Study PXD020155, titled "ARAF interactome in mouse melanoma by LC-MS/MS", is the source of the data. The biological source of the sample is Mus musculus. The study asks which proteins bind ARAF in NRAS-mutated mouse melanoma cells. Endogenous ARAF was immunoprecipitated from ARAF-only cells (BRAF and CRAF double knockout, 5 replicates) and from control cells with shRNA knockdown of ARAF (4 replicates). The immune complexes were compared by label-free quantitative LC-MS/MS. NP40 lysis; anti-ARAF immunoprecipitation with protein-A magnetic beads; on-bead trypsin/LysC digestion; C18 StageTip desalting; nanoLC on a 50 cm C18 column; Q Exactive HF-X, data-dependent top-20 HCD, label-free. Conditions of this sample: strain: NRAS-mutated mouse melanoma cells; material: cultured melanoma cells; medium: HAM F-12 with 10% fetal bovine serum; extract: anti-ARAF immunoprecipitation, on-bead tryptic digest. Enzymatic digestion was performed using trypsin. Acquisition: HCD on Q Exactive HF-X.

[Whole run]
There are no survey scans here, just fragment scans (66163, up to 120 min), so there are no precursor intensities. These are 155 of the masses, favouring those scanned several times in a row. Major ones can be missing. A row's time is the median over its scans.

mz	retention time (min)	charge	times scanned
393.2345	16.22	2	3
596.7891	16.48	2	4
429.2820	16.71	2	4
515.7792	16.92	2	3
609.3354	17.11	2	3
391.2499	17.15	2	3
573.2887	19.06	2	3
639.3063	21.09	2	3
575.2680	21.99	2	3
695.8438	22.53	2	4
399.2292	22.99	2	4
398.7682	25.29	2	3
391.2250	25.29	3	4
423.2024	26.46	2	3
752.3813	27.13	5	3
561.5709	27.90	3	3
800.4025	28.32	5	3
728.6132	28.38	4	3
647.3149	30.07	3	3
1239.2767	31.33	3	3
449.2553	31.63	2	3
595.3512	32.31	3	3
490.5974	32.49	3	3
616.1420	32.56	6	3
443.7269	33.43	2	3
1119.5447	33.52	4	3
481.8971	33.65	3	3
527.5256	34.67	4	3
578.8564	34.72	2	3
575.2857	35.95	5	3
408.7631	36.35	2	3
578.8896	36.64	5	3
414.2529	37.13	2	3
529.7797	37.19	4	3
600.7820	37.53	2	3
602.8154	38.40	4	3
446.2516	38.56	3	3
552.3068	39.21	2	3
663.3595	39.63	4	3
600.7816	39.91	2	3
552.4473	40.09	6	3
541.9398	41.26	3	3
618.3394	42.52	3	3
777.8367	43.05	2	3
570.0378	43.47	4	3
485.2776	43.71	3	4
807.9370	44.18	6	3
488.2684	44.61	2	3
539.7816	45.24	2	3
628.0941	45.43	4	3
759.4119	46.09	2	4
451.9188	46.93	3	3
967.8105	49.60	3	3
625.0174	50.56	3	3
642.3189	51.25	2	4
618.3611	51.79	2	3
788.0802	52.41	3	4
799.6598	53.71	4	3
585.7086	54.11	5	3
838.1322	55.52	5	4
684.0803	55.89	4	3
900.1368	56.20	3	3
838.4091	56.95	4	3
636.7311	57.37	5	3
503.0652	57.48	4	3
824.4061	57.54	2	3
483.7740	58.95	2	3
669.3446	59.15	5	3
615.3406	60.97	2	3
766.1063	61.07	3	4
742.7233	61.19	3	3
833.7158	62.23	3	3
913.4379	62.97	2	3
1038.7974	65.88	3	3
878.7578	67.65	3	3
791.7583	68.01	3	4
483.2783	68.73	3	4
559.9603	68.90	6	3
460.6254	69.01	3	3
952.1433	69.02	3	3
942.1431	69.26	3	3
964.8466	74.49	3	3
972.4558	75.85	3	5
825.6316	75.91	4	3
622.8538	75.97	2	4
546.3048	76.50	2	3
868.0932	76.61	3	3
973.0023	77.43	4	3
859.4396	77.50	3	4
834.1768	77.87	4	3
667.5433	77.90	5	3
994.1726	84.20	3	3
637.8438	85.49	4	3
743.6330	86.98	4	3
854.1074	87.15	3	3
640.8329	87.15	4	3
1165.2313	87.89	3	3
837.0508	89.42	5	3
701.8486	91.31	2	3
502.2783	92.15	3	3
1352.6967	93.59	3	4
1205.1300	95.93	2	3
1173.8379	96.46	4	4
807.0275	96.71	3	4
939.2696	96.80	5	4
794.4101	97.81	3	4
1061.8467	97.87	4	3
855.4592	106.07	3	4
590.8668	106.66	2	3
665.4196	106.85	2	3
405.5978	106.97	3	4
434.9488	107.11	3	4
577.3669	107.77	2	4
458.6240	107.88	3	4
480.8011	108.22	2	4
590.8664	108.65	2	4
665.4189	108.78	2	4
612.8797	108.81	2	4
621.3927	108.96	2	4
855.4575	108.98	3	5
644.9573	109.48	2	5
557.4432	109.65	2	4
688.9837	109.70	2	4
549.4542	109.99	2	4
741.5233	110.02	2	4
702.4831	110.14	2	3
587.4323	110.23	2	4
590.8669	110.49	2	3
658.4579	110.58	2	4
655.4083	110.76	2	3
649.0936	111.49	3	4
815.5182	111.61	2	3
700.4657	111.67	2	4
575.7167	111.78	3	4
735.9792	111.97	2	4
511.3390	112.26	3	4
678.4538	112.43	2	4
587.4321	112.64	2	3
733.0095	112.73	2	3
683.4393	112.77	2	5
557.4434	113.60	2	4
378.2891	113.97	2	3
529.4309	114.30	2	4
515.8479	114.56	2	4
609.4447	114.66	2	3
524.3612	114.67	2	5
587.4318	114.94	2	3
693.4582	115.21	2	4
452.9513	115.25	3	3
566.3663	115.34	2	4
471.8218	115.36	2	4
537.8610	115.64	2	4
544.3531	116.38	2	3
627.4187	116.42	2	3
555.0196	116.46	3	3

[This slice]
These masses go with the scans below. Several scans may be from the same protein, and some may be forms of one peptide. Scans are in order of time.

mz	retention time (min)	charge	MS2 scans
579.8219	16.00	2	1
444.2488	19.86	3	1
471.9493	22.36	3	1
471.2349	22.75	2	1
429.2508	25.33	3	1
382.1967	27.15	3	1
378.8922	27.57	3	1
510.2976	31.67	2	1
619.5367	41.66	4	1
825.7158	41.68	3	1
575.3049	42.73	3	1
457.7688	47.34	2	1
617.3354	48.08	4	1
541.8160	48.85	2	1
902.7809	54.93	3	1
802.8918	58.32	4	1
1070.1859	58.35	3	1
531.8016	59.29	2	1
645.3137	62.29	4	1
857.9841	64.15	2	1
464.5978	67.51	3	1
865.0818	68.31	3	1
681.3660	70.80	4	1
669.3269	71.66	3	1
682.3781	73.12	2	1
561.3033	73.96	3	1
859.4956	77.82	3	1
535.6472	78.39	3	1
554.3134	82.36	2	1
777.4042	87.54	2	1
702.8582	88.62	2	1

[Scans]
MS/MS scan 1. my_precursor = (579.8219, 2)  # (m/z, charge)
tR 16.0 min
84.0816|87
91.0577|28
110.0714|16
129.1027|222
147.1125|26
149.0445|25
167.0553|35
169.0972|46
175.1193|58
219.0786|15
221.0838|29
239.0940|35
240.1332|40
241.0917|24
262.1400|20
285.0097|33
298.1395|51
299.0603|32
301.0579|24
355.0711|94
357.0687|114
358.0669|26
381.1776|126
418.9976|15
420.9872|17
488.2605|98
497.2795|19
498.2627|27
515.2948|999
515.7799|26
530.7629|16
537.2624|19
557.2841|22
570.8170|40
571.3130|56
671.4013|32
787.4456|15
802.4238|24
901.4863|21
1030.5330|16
Candidate peptides: none found

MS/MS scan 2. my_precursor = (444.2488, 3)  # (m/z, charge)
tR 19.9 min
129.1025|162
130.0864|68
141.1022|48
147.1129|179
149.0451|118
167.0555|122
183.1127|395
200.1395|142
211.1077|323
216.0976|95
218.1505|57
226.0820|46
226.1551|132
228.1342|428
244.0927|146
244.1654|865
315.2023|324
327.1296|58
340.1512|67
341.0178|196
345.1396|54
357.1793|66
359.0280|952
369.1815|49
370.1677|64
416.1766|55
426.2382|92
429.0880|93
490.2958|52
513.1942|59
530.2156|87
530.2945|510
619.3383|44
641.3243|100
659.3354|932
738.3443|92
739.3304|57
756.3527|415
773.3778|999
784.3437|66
Candidate peptides: no confident match
Seems to contain ions of: LNESQAPK (2+, m/z 443.74): 147.1129 -> y1, 228.1342 -> b2, 244.1654 -> y2, 315.2023 -> y3, 357.1793 -> b3, 530.2945 -> y5, 659.3354 -> y6, 773.3778 -> y7

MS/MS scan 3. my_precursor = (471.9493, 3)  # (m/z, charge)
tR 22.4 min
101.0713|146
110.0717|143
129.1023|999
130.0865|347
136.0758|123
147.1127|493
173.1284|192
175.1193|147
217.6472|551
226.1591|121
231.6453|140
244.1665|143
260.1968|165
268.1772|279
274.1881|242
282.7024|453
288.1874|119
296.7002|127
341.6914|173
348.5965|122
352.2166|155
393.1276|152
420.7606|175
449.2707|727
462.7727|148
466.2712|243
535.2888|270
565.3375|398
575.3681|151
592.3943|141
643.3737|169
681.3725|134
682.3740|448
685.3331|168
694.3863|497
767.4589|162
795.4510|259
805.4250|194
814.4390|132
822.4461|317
Candidate peptides:
#1 KRPPLQEYVRK [0.99]
From: Regulator of nonsense transcripts 2 (Upf2, A2AT37)
Annotation: 129.1023 -> y1-H2O, 694.3863 -> y5, 147.1127 -> y1, 565.3375 -> y4, 130.0865 -> y1-NH3, 822.4461 -> y6, 268.1772 -> b2-NH3, 466.2712 -> precursor-NH3+++, 805.4250 -> y6-NH3, 643.3737 -> y10++, 352.2166 -> b6-NH3++, 575.3681 -> b5-NH3, 101.0713 -> immonium Q, 592.3943 -> b5, 231.6453 -> b4-NH3++, 296.7002 -> b5++, 136.0758 -> immonium Y, 288.1874 -> b5-NH3++

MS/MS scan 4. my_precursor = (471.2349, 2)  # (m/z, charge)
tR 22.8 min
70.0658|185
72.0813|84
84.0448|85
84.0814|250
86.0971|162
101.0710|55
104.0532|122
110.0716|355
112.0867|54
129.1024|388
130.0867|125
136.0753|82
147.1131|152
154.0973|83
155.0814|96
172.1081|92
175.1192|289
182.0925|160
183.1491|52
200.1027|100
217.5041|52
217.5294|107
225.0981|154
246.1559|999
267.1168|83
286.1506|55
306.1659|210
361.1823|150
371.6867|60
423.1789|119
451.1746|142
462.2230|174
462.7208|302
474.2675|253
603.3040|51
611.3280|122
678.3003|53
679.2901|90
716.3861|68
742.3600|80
Candidate peptides:
#1 QAMHLDAR [0.99]
From: Regulator of nonsense transcripts 2 (Upf2, A2AT37)
Annotation: 246.1559 -> y2, 110.0716 -> immonium H, 462.7208 -> precursor-NH3++, 175.1192 -> y1, 474.2675 -> y4, 306.1659 -> y5++, 462.2230 -> precursor-H2O++, 86.0971 -> immonium L/I, 182.0925 -> b2-H2O, 361.1823 -> y3, 451.1746 -> b4-NH3, 104.0532 -> immonium M, 611.3280 -> y5, 200.1027 -> b2, 172.1081 -> a2, 679.2901 -> b6-NH3, 84.0448 -> immonium Q-NH3, 742.3600 -> y6, 371.6867 -> y6++, 101.0710 -> a1, 112.0867 -> immonium R-NH3, 678.3003 -> b6-H2O

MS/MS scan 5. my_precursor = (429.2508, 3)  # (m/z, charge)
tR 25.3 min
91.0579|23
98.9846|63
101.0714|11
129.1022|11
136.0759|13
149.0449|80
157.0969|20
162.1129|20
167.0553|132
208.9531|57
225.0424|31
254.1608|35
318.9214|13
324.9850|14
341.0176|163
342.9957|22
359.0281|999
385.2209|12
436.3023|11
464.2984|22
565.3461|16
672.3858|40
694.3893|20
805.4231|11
Against scan 3, this peptide measures about 128.10 Da lighter. Recurring here: that scan's y4 and y5. Moved by the same mass: that scan's b5 to 464.2984 (b4 here).
Candidate peptides:
#1 RPPLQEYVRK [0.90]
From: Regulator of nonsense transcripts 2 (Upf2, A2AT37)
Annotation: 254.1608 -> b2, 464.2984 -> b4, 694.3893 -> y5, 565.3461 -> y4, 136.0759 -> immonium Y, 805.4231 -> y6-NH3, 436.3023 -> a4, 129.1022 -> y1-H2O, 101.0714 -> immonium Q

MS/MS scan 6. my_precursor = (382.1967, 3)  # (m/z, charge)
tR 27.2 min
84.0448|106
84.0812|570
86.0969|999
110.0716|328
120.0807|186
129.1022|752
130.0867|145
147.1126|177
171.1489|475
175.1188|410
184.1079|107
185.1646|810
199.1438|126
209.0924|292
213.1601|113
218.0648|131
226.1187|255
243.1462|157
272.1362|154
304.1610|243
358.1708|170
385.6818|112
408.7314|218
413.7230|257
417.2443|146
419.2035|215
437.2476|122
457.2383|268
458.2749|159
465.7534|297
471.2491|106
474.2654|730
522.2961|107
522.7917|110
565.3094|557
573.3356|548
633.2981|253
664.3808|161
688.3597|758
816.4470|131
Candidate peptides:
#1 RDFVDHLDK [0.99]
From: Beta-arrestin-2 (Arrb2, Q91YI4)
Annotation: 86.0969 -> immonium L/I, 129.1022 -> y1-H2O, 84.0812 -> immonium K-NH3, 110.0716 -> immonium H, 633.2981 -> b5, 419.2035 -> b3, 120.0807 -> immonium F, 147.1126 -> y1, 272.1362 -> b2, 130.0867 -> y1-NH3, 385.6818 -> b6++
Likely also present: VINKDVGIER (3+, m/z 381.56): 175.1188 -> y1, 213.1601 -> b2, 304.1610 -> y2, 417.2443 -> y3, 474.2654 -> y4, 573.3356 -> y5, 688.3597 -> y6

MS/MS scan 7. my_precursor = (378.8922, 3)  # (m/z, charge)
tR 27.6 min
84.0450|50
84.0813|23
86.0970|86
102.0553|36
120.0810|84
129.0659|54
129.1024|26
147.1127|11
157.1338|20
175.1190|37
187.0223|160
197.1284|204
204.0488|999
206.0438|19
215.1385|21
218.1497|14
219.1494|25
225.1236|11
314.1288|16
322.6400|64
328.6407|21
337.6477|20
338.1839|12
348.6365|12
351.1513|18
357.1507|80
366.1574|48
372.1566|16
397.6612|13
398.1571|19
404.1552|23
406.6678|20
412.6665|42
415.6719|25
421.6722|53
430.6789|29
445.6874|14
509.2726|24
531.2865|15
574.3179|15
Candidate peptides:
#1 KVTIDFAGRK [0.55]
#2 none of these [0.45]
From: Activating signal cointegrator 1 (Trip4, Q9QXN3), if the peptide is right
Annotation: 86.0970 -> immonium L/I, 120.0810 -> immonium F, 129.1024 -> y1-H2O, 84.0813 -> immonium K-NH3, 338.1839 -> y6-H2O++, 147.1127 -> y1

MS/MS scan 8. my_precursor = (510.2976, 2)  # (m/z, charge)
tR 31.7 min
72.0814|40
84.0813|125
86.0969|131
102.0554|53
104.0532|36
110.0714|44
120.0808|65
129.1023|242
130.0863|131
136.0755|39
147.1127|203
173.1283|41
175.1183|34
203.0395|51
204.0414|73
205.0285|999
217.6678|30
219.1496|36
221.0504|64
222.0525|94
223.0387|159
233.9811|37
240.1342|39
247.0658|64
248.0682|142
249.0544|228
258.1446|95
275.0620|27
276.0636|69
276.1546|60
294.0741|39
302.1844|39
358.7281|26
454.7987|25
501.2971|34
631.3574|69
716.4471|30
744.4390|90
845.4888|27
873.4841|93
Candidate peptides:
#1 FVREVLEK [0.90]
From: Nuclear cap-binding protein subunit 1 (Ncbp1, Q3UYV9)
Annotation: 129.1023 -> y1-H2O, 147.1127 -> y1, 130.0863 -> y1-NH3, 86.0969 -> immonium L/I, 84.0813 -> immonium K-NH3, 258.1446 -> y2-H2O, 873.4841 -> b7, 744.4390 -> b6, 631.3574 -> b5, 120.0808 -> immonium F, 276.1546 -> y2, 102.0554 -> immonium E, 72.0814 -> immonium V, 219.1496 -> a2, 501.2971 -> precursor-H2O++, 716.4471 -> a6, 845.4888 -> a7

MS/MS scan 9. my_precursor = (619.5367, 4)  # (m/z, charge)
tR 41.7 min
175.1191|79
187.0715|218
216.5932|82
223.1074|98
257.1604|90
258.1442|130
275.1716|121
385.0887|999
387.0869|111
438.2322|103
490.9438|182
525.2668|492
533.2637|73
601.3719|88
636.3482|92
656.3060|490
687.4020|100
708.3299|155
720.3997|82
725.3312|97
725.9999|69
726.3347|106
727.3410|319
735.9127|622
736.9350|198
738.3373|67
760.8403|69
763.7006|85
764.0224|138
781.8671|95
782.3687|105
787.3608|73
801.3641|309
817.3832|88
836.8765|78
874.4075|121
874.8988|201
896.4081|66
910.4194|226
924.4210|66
Candidate peptides:
#1 GELSEDRHKQYEEFAMSYQK [0.99]
From: Regulator of nonsense transcripts 2 (Upf2, A2AT37)
Annotation: 525.2668 -> y4, 656.3060 -> y5, 727.3410 -> y6, 801.3641 -> b13++, 910.4194 -> b15++, 187.0715 -> b2, 874.8988 -> b14++, 258.1442 -> y2-NH3, 874.4075 -> y7, 275.1716 -> y2, 726.3347 -> y17+++ iso1, 438.2322 -> y3, 257.1604 -> y2-H2O, 763.7006 -> y18+++, 787.3608 -> b7, 725.9999 -> y17+++, 924.4210 -> b8

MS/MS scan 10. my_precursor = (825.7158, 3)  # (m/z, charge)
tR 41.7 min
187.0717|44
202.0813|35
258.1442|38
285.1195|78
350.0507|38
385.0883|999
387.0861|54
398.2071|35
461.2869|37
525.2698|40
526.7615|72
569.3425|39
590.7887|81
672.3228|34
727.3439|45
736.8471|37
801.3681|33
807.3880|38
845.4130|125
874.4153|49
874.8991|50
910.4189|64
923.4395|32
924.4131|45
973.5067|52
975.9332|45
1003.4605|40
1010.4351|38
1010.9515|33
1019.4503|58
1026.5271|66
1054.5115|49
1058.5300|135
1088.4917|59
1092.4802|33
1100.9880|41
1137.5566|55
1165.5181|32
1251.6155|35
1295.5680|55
The same neutral mass as scan 9, at another charge and at about the same time. The peaks in common include scan 9's b2, b8, b13++, b14++, b15++, y4, y6 and y7.
Candidate peptides:
#1 GELSEDRHKQYEEFAMSYQK [0.99]
From: Regulator of nonsense transcripts 2 (Upf2, A2AT37)
Annotation: 590.7887 -> b10++, 526.7615 -> b9++, 910.4189 -> b15++, 1088.4917 -> y17++, 1019.4503 -> b17++, 1295.5680 -> y10, 874.8991 -> b14++, 874.4153 -> y7, 924.4131 -> b8, 727.3439 -> y6, 975.9332 -> b16++, 187.0717 -> b2, 1100.9880 -> b18++, 1003.4605 -> y8, 525.2698 -> y4, 258.1442 -> y2-NH3, 1010.4351 -> b17-H2O++, 736.8471 -> b12++, 672.3228 -> b11++, 1010.9515 -> b17-NH3++, 801.3681 -> b13++, 1092.4802 -> b18-NH3++

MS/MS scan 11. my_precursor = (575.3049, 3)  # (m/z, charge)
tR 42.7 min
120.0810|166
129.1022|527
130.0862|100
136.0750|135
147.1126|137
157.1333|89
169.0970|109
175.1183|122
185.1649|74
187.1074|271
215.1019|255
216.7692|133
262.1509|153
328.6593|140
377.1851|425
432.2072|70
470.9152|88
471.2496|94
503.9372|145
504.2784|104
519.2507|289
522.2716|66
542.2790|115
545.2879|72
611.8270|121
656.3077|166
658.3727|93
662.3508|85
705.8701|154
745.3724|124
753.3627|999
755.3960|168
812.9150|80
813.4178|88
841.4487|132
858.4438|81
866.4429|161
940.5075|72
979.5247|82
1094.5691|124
Candidate peptides:
#1 VDVSTKDLLPHQESR [0.99]
From: Activating signal cointegrator 1 (Trip4, Q9QXN3)
Annotation: 753.3627 -> y6, 377.1851 -> y6++, 519.2507 -> y4, 187.1074 -> a2, 215.1019 -> b2, 755.3960 -> y13++, 656.3077 -> y5, 866.4429 -> y7, 705.8701 -> y12++, 262.1509 -> y2, 503.9372 -> y13+++, 328.6593 -> y5++, 745.3724 -> b7, 1094.5691 -> y9, 175.1183 -> y1, 611.8270 -> y10++, 542.2790 -> y14+++, 471.2496 -> y12+++ iso1, 813.4178 -> y14++ iso1, 470.9152 -> y12+++, 662.3508 -> y11++, 979.5247 -> y8, 858.4438 -> b8, 812.9150 -> y14++, 432.2072 -> internal STKD

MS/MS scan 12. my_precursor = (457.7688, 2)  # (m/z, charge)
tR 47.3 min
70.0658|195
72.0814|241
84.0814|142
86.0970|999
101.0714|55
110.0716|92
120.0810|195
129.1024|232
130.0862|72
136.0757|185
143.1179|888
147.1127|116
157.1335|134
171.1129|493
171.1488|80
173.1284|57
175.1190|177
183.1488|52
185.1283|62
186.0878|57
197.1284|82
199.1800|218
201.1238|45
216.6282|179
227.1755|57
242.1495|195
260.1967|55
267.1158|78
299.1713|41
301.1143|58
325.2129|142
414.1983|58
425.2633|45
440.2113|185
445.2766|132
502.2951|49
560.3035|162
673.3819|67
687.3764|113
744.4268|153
Candidate peptides:
#1 GLALDGQLK [0.99]
From: Beta-arrestin-2 (Arrb2, Q91YI4)
Annotation: 86.0970 -> immonium L/I, 143.1179 -> a2, 171.1129 -> b2, 129.1024 -> y1-H2O, 242.1495 -> b3, 560.3035 -> y5, 744.4268 -> y7, 84.0814 -> immonium K-NH3, 157.1335 -> internal LA-CO, 445.2766 -> y4, 147.1127 -> y1, 130.0862 -> y1-NH3, 673.3819 -> y6, 185.1283 -> internal LA, 301.1143 -> internal DGQ, 414.1983 -> internal LDGQ, 186.0878 -> internal GQ, 101.0714 -> immonium Q, 260.1967 -> y2, 299.1713 -> internal GQL

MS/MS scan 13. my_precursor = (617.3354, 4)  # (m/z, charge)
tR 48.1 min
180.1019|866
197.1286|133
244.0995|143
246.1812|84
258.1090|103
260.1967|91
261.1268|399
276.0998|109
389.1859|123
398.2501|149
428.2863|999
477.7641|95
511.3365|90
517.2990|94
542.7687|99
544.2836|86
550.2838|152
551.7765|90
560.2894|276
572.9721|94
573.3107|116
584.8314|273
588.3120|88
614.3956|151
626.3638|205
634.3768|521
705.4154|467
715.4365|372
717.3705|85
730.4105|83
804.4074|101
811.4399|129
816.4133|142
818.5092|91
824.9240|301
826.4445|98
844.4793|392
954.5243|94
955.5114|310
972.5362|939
Candidate peptides:
#1 RGLALDGQLKHEDTNLASSTIVK [0.90]
From: Beta-arrestin-2 (Arrb2, Q91YI4)
Annotation: 634.3768 -> y6, 705.4154 -> y7, 824.9240 -> b15++, 626.3638 -> b6, 550.2838 -> b15+++, 398.2501 -> b4, 816.4133 -> b15-NH3++, 811.4399 -> b8, 517.2990 -> y10++, 818.5092 -> y8, 511.3365 -> b5, 717.3705 -> b13++, 246.1812 -> y2
Likely also present: IM[Oxidation]QETSVPALK (2+, m/z 616.83): 260.1967 -> y2, 261.1268 -> b2, 389.1859 -> b3, 428.2863 -> y4, 715.4365 -> y7, 844.4793 -> y8, 972.5362 -> y9

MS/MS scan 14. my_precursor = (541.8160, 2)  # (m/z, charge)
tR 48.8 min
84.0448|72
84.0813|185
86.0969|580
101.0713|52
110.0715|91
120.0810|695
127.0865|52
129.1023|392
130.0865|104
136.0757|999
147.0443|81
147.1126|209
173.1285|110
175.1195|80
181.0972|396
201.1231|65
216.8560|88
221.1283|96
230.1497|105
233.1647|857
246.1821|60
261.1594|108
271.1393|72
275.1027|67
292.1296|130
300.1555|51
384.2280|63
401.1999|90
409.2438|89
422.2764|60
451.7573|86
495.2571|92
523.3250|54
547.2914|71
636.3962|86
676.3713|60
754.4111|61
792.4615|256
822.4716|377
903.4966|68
Candidate peptides:
#1 FIGELTKFK [0.99]
From: Regulator of nonsense transcripts 2 (Upf2, A2AT37)
Annotation: 233.1647 -> a2, 120.0810 -> immonium F, 86.0969 -> immonium L/I, 129.1023 -> y1-H2O, 822.4716 -> y7, 147.1126 -> y1, 84.0813 -> immonium K-NH3, 261.1594 -> b2, 230.1497 -> internal TK, 130.0865 -> y1-NH3, 401.1999 -> internal GELT, 84.0448 -> immonium E-H2O, 422.2764 -> y3, 523.3250 -> y4, 300.1555 -> internal IGE

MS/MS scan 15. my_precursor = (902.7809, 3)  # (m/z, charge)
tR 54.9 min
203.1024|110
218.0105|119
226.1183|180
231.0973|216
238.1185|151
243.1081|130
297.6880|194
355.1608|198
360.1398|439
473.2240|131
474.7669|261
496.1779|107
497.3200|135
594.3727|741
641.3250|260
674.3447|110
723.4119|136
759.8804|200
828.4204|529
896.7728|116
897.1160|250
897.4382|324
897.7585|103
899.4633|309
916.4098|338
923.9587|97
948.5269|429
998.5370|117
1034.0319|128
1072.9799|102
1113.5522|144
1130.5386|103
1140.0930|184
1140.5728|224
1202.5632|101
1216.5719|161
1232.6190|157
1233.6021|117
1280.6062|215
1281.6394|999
Candidate peptides:
#1 NQNAPDNRPEENFFSRLDSSLKK [0.90]
From: Regulator of nonsense transcripts 2 (Upf2, A2AT37)
Annotation: 897.1160 -> precursor-NH3+++, 1280.6062 -> b22++, 1140.0930 -> y19++, 1216.5719 -> b21++, 1232.6190 -> y21++, 243.1081 -> b2, 1034.0319 -> y17++, 896.7728 -> precursor-H2O+++, 1072.9799 -> b18++

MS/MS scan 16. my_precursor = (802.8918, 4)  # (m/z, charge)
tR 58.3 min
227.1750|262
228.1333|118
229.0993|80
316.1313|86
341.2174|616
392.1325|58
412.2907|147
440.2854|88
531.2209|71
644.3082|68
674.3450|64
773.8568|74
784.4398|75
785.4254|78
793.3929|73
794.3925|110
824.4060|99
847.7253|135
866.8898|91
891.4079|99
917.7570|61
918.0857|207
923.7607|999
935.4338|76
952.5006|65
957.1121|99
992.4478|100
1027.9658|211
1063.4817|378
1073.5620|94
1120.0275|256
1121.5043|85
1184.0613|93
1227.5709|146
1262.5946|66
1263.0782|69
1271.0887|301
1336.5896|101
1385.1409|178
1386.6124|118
Candidate peptides:
#1 ILNVPMSSQLAANHWNQQQAEQEERMR [0.99]
From: Regulator of nonsense transcripts 2 (Upf2, A2AT37)
Annotation: 923.7607 -> y23+++, 341.2174 -> b3, 1063.4817 -> y17++, 1271.0887 -> y21++, 227.1750 -> b2, 1120.0275 -> y18++, 1027.9658 -> y16++, 1385.1409 -> y23++, 412.2907 -> a4, 1227.5709 -> y20++, 847.7253 -> y21+++, 228.1333 -> internal LN, 1336.5896 -> y22++, 992.4478 -> y15++, 891.4079 -> y22+++, 1184.0613 -> y19++, 866.8898 -> y13++, 440.2854 -> b4, 316.1313 -> internal PMS, 229.0993 -> internal PM, 935.4338 -> y14++, 773.8568 -> y12++, 531.2209 -> internal PMSSQ, 644.3082 -> internal PMSSQL, 1262.5946 -> y21-NH3++, 952.5006 -> b9-H2O

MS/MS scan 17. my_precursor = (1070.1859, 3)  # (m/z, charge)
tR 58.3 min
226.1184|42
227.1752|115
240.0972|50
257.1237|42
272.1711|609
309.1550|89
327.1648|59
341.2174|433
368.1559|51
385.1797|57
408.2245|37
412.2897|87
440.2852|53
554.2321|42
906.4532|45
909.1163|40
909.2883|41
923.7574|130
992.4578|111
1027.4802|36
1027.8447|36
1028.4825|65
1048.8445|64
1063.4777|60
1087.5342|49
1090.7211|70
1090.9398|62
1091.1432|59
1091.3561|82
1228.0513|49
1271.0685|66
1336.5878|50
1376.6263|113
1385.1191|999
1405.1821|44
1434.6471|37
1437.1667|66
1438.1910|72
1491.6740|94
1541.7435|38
Same neutral mass as scan 16, at another charge and at about the same time. The peaks in common include scan 16's b2, b3, b4, y15++, y17++, y21++, y22++ and y23++.
Candidate peptides:
#1 ILNVPMSSQLAANHWNQQQAEQEERMR [0.90]
From: Regulator of nonsense transcripts 2 (Upf2, A2AT37)
Annotation: 1385.1191 -> y23++, 341.2174 -> b3, 227.1752 -> b2, 1376.6263 -> y23-NH3++, 992.4578 -> y15++, 1491.6740 -> y25++, 412.2897 -> a4, 1271.0685 -> y21++, 1063.4777 -> y17++, 385.1797 -> internal QQQ, 440.2852 -> b4, 1336.5878 -> y22++, 257.1237 -> internal QQ, 1434.6471 -> y24++

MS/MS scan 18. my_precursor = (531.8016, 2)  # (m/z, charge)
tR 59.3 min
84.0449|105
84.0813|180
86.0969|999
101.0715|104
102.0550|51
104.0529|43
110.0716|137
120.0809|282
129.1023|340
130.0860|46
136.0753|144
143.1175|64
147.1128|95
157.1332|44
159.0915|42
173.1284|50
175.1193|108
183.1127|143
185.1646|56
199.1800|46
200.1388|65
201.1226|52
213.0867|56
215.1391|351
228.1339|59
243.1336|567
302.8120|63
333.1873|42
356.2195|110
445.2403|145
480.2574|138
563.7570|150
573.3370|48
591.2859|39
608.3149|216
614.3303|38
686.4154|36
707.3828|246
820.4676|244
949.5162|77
Candidate peptides:
#1 IEIVQFASR [0.99]
From: Mediator of RNA polymerase II transcription subunit 14 (Med14, A2ABV5)
Annotation: 86.0969 -> immonium L/I, 243.1336 -> b2, 215.1391 -> a2, 120.0809 -> immonium F, 707.3828 -> y6, 820.4676 -> y7, 608.3149 -> y5, 480.2574 -> y4, 356.2195 -> b3, 175.1193 -> y1, 84.0449 -> immonium E-H2O, 101.0715 -> immonium Q, 949.5162 -> y8, 200.1388 -> internal VQ-CO, 228.1339 -> internal VQ, 102.0550 -> immonium E, 333.1873 -> y3, 591.2859 -> y5-NH3

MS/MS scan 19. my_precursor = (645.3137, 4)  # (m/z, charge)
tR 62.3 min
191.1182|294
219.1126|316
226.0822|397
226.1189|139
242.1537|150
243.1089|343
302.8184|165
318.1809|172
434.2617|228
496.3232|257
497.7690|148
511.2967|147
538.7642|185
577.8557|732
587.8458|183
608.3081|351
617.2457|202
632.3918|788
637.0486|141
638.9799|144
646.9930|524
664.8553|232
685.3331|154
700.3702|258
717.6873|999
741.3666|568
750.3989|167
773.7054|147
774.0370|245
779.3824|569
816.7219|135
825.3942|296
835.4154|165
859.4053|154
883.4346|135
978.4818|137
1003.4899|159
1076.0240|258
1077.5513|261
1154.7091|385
Candidate peptides:
#1 NQNAPDNRPEENFFSRLDSSLK [0.90]
From: Regulator of nonsense transcripts 2 (Upf2, A2AT37)
Annotation: 717.6873 -> y18+++, 779.3824 -> y20+++, 741.3666 -> y19+++, 646.9930 -> y16+++, 226.0822 -> b2-NH3, 243.1089 -> b2, 1076.0240 -> y18++, 434.2617 -> y4, 685.3331 -> y17+++

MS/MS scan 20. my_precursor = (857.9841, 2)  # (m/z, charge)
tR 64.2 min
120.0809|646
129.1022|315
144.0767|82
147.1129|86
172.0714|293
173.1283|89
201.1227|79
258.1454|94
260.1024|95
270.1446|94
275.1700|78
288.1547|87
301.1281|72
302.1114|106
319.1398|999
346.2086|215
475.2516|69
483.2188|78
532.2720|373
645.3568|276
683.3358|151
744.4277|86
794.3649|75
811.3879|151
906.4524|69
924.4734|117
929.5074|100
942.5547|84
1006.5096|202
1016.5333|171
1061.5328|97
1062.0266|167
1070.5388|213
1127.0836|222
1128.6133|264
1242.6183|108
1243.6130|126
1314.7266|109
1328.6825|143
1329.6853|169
Candidate peptides:
#1 SLSLSVWNQQVLGRK [0.90]
From: Mediator of RNA polymerase II transcription subunit 14 (Med14, A2ABV5)
Annotation: 129.1022 -> y1-H2O, 1128.6133 -> y9, 1314.7266 -> y11, 270.1446 -> b3-H2O, 173.1283 -> a2, 288.1547 -> b3, 147.1129 -> y1, 942.5547 -> y8, 201.1227 -> b2

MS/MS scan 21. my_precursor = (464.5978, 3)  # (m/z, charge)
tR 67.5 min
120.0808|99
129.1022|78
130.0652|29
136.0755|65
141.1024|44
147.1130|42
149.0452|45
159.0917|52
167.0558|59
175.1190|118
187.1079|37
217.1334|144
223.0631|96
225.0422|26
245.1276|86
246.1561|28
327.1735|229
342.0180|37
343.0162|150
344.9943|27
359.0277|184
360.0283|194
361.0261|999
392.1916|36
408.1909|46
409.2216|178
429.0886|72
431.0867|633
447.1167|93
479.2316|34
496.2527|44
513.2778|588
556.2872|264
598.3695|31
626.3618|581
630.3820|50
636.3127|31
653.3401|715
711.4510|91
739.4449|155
Candidate peptides:
#1 QRLDLLPFYAR [0.99]
From: Regulator of nonsense transcripts 2 (Upf2, A2AT37)
Annotation: 653.3401 -> y5, 513.2778 -> b4, 626.3618 -> b5, 556.2872 -> y4, 327.1735 -> y5++, 409.2216 -> y3, 739.4449 -> b6, 217.1334 -> internal PF-CO, 175.1190 -> y1, 120.0808 -> immonium F, 711.4510 -> a6, 245.1276 -> internal PF, 136.0755 -> immonium Y, 408.1909 -> internal PFY, 496.2527 -> b4-NH3, 392.1916 -> y3-NH3, 479.2316 -> internal PFYA, 598.3695 -> a5, 636.3127 -> y5-NH3, 246.1561 -> y2

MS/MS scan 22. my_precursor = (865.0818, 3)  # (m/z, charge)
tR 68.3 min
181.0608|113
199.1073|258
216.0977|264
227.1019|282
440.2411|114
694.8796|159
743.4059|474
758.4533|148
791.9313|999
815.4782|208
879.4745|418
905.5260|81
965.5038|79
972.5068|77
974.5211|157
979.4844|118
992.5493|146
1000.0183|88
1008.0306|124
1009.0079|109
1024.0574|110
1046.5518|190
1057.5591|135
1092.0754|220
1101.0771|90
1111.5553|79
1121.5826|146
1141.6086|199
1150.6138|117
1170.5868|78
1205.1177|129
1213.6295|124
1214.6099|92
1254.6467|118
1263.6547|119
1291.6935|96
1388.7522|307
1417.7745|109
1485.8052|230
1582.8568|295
Candidate peptides:
#1 KGPPLGGGEGETESADTMPFVM[Oxidation]LTR [0.60]
#2 none of these [0.40]
From: Regulator of nonsense transcripts 2 (Upf2, A2AT37), if the peptide is right
Annotation: 879.4745 -> y7, 815.4782 -> y7-CH4SO, 979.4844 -> b11, 440.2411 -> y7++, 1111.5553 -> y9
Likely also present: SQPEPSPVLSQLSQRQQHQTQAVSVPPPGLESFSSLAKPR (5+, m/z 865.46): 216.0977 -> b2, 758.4533 -> y7, 905.5260 -> y8, 992.5493 -> y9, 1263.6547 -> b12, 1291.6935 -> y12, 1388.7522 -> y13, 1485.8052 -> y14, 1582.8568 -> y15

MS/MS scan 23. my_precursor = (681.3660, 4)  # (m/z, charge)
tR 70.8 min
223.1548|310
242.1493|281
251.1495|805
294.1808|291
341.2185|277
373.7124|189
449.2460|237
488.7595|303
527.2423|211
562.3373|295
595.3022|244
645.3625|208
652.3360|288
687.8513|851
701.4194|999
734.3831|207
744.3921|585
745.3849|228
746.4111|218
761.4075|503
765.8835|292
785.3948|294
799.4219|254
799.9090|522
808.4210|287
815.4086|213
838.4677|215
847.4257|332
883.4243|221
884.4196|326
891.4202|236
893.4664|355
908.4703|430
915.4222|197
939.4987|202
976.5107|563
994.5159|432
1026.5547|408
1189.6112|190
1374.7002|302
Candidate peptides:
#1 HLPTITTETLQLANYSTHPIGSLSK [0.99]
From: Mediator of RNA polymerase II transcription subunit 14 (Med14, A2ABV5)
Annotation: 701.4194 -> y7, 687.8513 -> y13++, 251.1495 -> b2, 744.3921 -> y14++, 976.5107 -> b9-H2O, 799.9090 -> y15-NH3++, 994.5159 -> b9, 1026.5547 -> y10, 893.4664 -> b8, 223.1548 -> a2, 488.7595 -> b9-H2O++, 1374.7002 -> y13, 562.3373 -> b5, 652.3360 -> y12++, 808.4210 -> y15++, 242.1493 -> internal LQ, 799.4219 -> y15-H2O++, 449.2460 -> b4, 746.4111 -> b7-H2O, 838.4677 -> y8, 645.3625 -> b6-H2O, 1189.6112 -> y11, 373.7124 -> b7-H2O++

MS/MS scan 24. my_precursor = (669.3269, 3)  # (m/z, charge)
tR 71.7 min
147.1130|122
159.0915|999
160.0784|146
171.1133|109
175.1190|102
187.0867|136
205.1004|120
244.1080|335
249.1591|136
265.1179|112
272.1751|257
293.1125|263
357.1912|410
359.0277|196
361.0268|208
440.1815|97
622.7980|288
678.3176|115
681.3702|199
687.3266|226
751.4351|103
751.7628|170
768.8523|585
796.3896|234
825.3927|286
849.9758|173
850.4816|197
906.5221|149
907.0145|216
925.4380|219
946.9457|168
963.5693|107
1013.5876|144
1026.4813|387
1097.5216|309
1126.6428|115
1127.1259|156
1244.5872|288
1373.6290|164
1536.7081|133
Candidate peptides:
#1 LGWIYEFATEDSQRYK [0.99]
From: Protein yippee-like 5 (Ypel5, P62700)
Annotation: 159.0915 -> immonium W, 768.8523 -> y12++, 357.1912 -> b3, 1026.4813 -> y8, 244.1080 -> internal GW, 1097.5216 -> y9, 1244.5872 -> y10, 622.7980 -> y10++, 825.3927 -> y13++, 293.1125 -> internal YE, 796.3896 -> y6, 687.3266 -> y11++, 925.4380 -> y7, 681.3702 -> y5, 946.9457 -> y15++, 1373.6290 -> y11, 1536.7081 -> y12, 147.1130 -> y1, 678.3176 -> y11-H2O++, 265.1179 -> internal YE-CO, 171.1133 -> b2, 440.1815 -> internal YEF

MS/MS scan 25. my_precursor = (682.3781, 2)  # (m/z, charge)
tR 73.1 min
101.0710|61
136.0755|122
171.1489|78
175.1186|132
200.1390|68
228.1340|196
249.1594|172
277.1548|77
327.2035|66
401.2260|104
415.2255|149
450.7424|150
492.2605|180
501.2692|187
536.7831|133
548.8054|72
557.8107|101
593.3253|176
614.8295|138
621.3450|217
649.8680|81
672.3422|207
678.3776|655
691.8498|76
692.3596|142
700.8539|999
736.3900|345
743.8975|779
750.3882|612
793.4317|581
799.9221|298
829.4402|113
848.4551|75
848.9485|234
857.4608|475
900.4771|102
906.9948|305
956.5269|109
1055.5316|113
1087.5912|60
Candidate peptides:
#1 YIAEAVASIVEAK [0.60]
#2 none of these [0.40]
From: Regulator of nonsense transcripts 2 (Upf2, A2AT37), if the peptide is right
Annotation: 249.1594 -> a2, 136.0755 -> immonium Y, 900.4771 -> b9-H2O, 277.1548 -> b2, 200.1390 -> y2-H2O, 1087.5912 -> y11

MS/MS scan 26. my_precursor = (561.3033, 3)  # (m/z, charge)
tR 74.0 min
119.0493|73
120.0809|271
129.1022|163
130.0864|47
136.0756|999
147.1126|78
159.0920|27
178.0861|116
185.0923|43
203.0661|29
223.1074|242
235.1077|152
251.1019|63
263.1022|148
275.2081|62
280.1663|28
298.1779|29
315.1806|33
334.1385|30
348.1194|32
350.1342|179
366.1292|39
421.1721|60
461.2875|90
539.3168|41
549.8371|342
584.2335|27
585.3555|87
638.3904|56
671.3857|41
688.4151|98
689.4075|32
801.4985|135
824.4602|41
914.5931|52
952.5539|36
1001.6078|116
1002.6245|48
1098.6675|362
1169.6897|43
Candidate peptides:
#1 YSDFAPSLLQVWKK [0.99]
From: Regulator of nonsense transcripts 2 (Upf2, A2AT37)
Annotation: 136.0756 -> immonium Y, 1098.6675 -> y9, 549.8371 -> y9++, 120.0809 -> immonium F, 223.1074 -> a2, 350.1342 -> internal SDF, 129.1022 -> y1-H2O, 235.1077 -> internal DF-CO, 263.1022 -> internal DF, 801.4985 -> y6, 1001.6078 -> y8, 688.4151 -> y5, 461.2875 -> y3, 585.3555 -> y10++, 147.1126 -> y1, 251.1019 -> b2, 275.2081 -> y2, 421.1721 -> internal SDFA, 638.3904 -> internal PSLLQV, 130.0864 -> y1-NH3, 185.0923 -> internal PS, 671.3857 -> y5-NH3, 539.3168 -> internal PSLLQ, 366.1292 -> b3, 315.1806 -> internal WK, 348.1194 -> b3-H2O, 334.1385 -> internal DFA, 203.0661 -> internal SD, 298.1779 -> internal PSL, 280.1663 -> internal PSL-H2O, 584.2335 -> b5, 159.0920 -> immonium W

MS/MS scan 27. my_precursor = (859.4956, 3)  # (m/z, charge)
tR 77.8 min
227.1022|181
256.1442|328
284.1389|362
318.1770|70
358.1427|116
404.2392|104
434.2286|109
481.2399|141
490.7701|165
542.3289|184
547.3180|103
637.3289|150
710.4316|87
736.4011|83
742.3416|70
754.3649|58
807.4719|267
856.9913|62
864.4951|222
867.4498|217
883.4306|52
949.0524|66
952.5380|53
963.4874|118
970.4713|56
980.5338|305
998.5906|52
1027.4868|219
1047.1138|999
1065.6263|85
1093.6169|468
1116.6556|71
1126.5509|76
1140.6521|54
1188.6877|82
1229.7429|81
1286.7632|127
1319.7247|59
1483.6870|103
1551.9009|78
Candidate peptides:
#1 VTPWPVALPRPTAAAALGPPAPVQAK [0.90]
From: Fibulin-2 (Fbln2, P37889)
Annotation: 1047.1138 -> y22++, 807.4719 -> y8, 864.4951 -> b8, 542.3289 -> y5, 404.2392 -> y8++, 1188.6877 -> y24++, 949.0524 -> y20++, 856.9913 -> b17++, 998.5906 -> y21++
Likely also present: THLRDMIILPEMVGSM[Oxidation]VGVYNGK (3+, m/z 859.44): 318.1770 -> y3, 481.2399 -> y4, 637.3289 -> y6, 736.4011 -> y7, 754.3649 -> b6, 867.4498 -> b7, 883.4306 -> y8, 970.4713 -> y9, 980.5338 -> b8, 1027.4868 -> y10, 1093.6169 -> b9, 1126.5509 -> y11, 1483.6870 -> y14

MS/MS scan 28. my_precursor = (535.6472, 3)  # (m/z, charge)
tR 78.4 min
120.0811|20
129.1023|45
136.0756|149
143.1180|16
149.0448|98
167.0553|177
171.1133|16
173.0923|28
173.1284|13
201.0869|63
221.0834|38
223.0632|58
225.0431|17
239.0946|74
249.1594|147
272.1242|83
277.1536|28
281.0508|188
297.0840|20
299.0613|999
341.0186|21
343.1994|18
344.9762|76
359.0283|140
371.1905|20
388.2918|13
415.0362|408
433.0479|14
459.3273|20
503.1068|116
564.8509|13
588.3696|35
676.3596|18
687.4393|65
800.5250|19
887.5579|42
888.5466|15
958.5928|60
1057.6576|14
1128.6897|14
Candidate peptides:
#1 YIAEAVASIVEAKLK [0.99]
From: Regulator of nonsense transcripts 2 (Upf2, A2AT37)
Annotation: 136.0756 -> immonium Y, 249.1594 -> a2, 687.4393 -> y6, 958.5928 -> y9, 129.1023 -> y1-H2O, 887.5579 -> y8, 588.3696 -> y5, 277.1536 -> b2, 459.3273 -> y4, 800.5250 -> y7, 1057.6576 -> y10, 1128.6897 -> y11, 388.2918 -> y3, 564.8509 -> y11++

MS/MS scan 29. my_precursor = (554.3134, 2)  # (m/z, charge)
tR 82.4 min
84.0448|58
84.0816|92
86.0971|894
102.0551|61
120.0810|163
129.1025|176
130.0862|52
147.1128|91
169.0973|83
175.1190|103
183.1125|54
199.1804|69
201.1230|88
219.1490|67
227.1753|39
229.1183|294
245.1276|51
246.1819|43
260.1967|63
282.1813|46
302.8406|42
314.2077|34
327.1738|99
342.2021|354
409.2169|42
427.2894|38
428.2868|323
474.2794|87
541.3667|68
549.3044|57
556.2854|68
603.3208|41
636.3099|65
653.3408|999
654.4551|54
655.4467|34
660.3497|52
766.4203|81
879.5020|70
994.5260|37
Relative to scan 21, the neutral mass is about 284.16 Da lighter. Recurring here: scan 21's y1, y3, y4, y5 and y5++. Moved by the same mass: that scan's b4 to 229.1183 (b2 here), b5 to 342.2021 (b3 here).
Candidate peptides:
#1 LDLLPFYAR [0.99]
From: Regulator of nonsense transcripts 2 (Upf2, A2AT37)
Annotation: 653.3408 -> y5, 86.0971 -> immonium L/I, 342.2021 -> b3, 229.1183 -> b2, 120.0810 -> immonium F, 175.1190 -> y1, 327.1738 -> y5++, 201.1230 -> a2, 766.4203 -> y6, 879.5020 -> y7, 199.1804 -> internal LL-CO, 556.2854 -> y4, 636.3099 -> y5-NH3, 245.1276 -> internal PF, 409.2169 -> y3, 227.1753 -> internal LL, 994.5260 -> y8, 314.2077 -> a3

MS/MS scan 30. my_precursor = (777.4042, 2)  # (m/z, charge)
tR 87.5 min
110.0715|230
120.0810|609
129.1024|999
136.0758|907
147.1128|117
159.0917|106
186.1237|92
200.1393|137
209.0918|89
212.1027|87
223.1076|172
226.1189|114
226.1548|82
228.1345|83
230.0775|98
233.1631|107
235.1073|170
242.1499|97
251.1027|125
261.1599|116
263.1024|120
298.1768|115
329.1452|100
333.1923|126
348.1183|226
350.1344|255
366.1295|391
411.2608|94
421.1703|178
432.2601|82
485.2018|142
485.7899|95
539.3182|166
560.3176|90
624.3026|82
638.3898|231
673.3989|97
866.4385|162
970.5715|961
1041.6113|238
Relative to scan 26, the neutral mass is about 128.09 Da lighter. Recurring here: scan 26's b2, b3 and y1. Shifted by that mass, divided by the ion's charge: scan 26's y3 to 333.1923 (y2 here), y5 to 560.3176 (y4 here), y6 to 673.3989 (y5 here), y9 to 970.5715 (y8 here), y9++ to 485.7899 (y8++ here).
Candidate peptides:
#1 YSDFAPSLLQVWK [0.99]
From: Regulator of nonsense transcripts 2 (Upf2, A2AT37)
Annotation: 129.1024 -> y1-H2O, 970.5715 -> y8, 136.0758 -> immonium Y, 120.0810 -> immonium F, 366.1295 -> b3, 350.1344 -> internal SDF, 1041.6113 -> y9, 638.3898 -> internal PSLLQV, 348.1183 -> b3-H2O, 421.1703 -> internal SDFA, 223.1076 -> a2, 235.1073 -> internal DF-CO, 539.3182 -> internal PSLLQ, 200.1393 -> internal QV-CO, 333.1923 -> y2, 251.1027 -> b2, 263.1024 -> internal DF, 147.1128 -> y1, 298.1768 -> internal PSL, 159.0917 -> immonium W, 673.3989 -> y5, 242.1499 -> internal LQ, 485.7899 -> y8++, 411.2608 -> internal PSLL, 560.3176 -> y4, 228.1345 -> internal QV, 432.2601 -> y3

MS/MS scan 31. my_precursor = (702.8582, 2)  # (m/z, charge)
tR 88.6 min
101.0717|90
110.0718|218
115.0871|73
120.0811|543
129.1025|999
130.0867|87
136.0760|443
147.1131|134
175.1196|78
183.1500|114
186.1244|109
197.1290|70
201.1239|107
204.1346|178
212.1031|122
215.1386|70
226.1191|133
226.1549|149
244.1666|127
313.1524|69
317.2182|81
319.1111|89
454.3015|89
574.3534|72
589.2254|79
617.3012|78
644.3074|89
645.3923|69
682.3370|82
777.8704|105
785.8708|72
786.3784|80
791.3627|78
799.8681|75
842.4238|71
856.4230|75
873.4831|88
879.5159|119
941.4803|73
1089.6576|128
Candidate peptides: unidentified

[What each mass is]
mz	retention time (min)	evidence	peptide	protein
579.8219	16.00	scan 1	no label	-
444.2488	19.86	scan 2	no label	-
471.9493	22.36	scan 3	KRPPLQEYVRK	Upf2
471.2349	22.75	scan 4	QAMHLDAR	Upf2
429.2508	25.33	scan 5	RPPLQEYVRK	Upf2
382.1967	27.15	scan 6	RDFVDHLDK	Arrb2
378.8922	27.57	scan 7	KVTIDFAGRK (uncertain)	Trip4, if the peptide is right
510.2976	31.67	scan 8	FVREVLEK	Ncbp1
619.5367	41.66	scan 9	GELSEDRHKQYEEFAMSYQK	Upf2
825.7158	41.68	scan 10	GELSEDRHKQYEEFAMSYQK	Upf2
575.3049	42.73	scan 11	VDVSTKDLLPHQESR	Trip4
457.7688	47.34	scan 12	GLALDGQLK	Arrb2
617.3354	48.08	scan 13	RGLALDGQLKHEDTNLASSTIVK	Arrb2
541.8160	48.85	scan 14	FIGELTKFK	Upf2
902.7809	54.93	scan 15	NQNAPDNRPEENFFSRLDSSLKK	Upf2
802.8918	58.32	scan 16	ILNVPMSSQLAANHWNQQQAEQEERMR	Upf2
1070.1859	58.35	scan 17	ILNVPMSSQLAANHWNQQQAEQEERMR	Upf2
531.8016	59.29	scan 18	IEIVQFASR	Med14
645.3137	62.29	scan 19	NQNAPDNRPEENFFSRLDSSLK	Upf2
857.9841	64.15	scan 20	SLSLSVWNQQVLGRK	Med14
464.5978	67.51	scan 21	QRLDLLPFYAR	Upf2
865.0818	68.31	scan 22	KGPPLGGGEGETESADTMPFVM[Oxidation]LTR (uncertain)	Upf2, if the peptide is right
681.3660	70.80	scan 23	HLPTITTETLQLANYSTHPIGSLSK	Med14
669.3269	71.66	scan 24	LGWIYEFATEDSQRYK	Ypel5
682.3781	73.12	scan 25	YIAEAVASIVEAK (uncertain)	Upf2, if the peptide is right
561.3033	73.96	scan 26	YSDFAPSLLQVWKK	Upf2
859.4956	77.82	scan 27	VTPWPVALPRPTAAAALGPPAPVQAK	Fbln2
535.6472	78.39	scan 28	YIAEAVASIVEAKLK	Upf2
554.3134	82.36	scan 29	LDLLPFYAR	Upf2
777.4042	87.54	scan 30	YSDFAPSLLQVWK	Upf2
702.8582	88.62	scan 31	no label	-

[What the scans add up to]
- Scans 3, 4, 5, 9, 10, 14, 15, 16, 17, 19, 21, 26, 28, 29 and 30: 13 peptides of Regulator of nonsense transcripts 2 (Upf2, A2AT37). These scans cover residues 147-169, 200-214, 232-245, 388-407, 612-622, 667-675, 734-741, 765-775 and 1182-1208 of its 1269 residues. Scans 22 and 25 may belong here too.
- Scans 6, 12 and 13: 3 peptides of Beta-arrestin-2 (Arrb2, Q91YI4). These scans cover residues 26-34 and 287-309 of its 410 residues.
- Scans 18, 20 and 23: 3 peptides of Mediator of RNA polymerase II transcription subunit 14 (Med14, A2ABV5). These scans cover residues 89-97, 340-354 and 517-541 of its 1459 residues.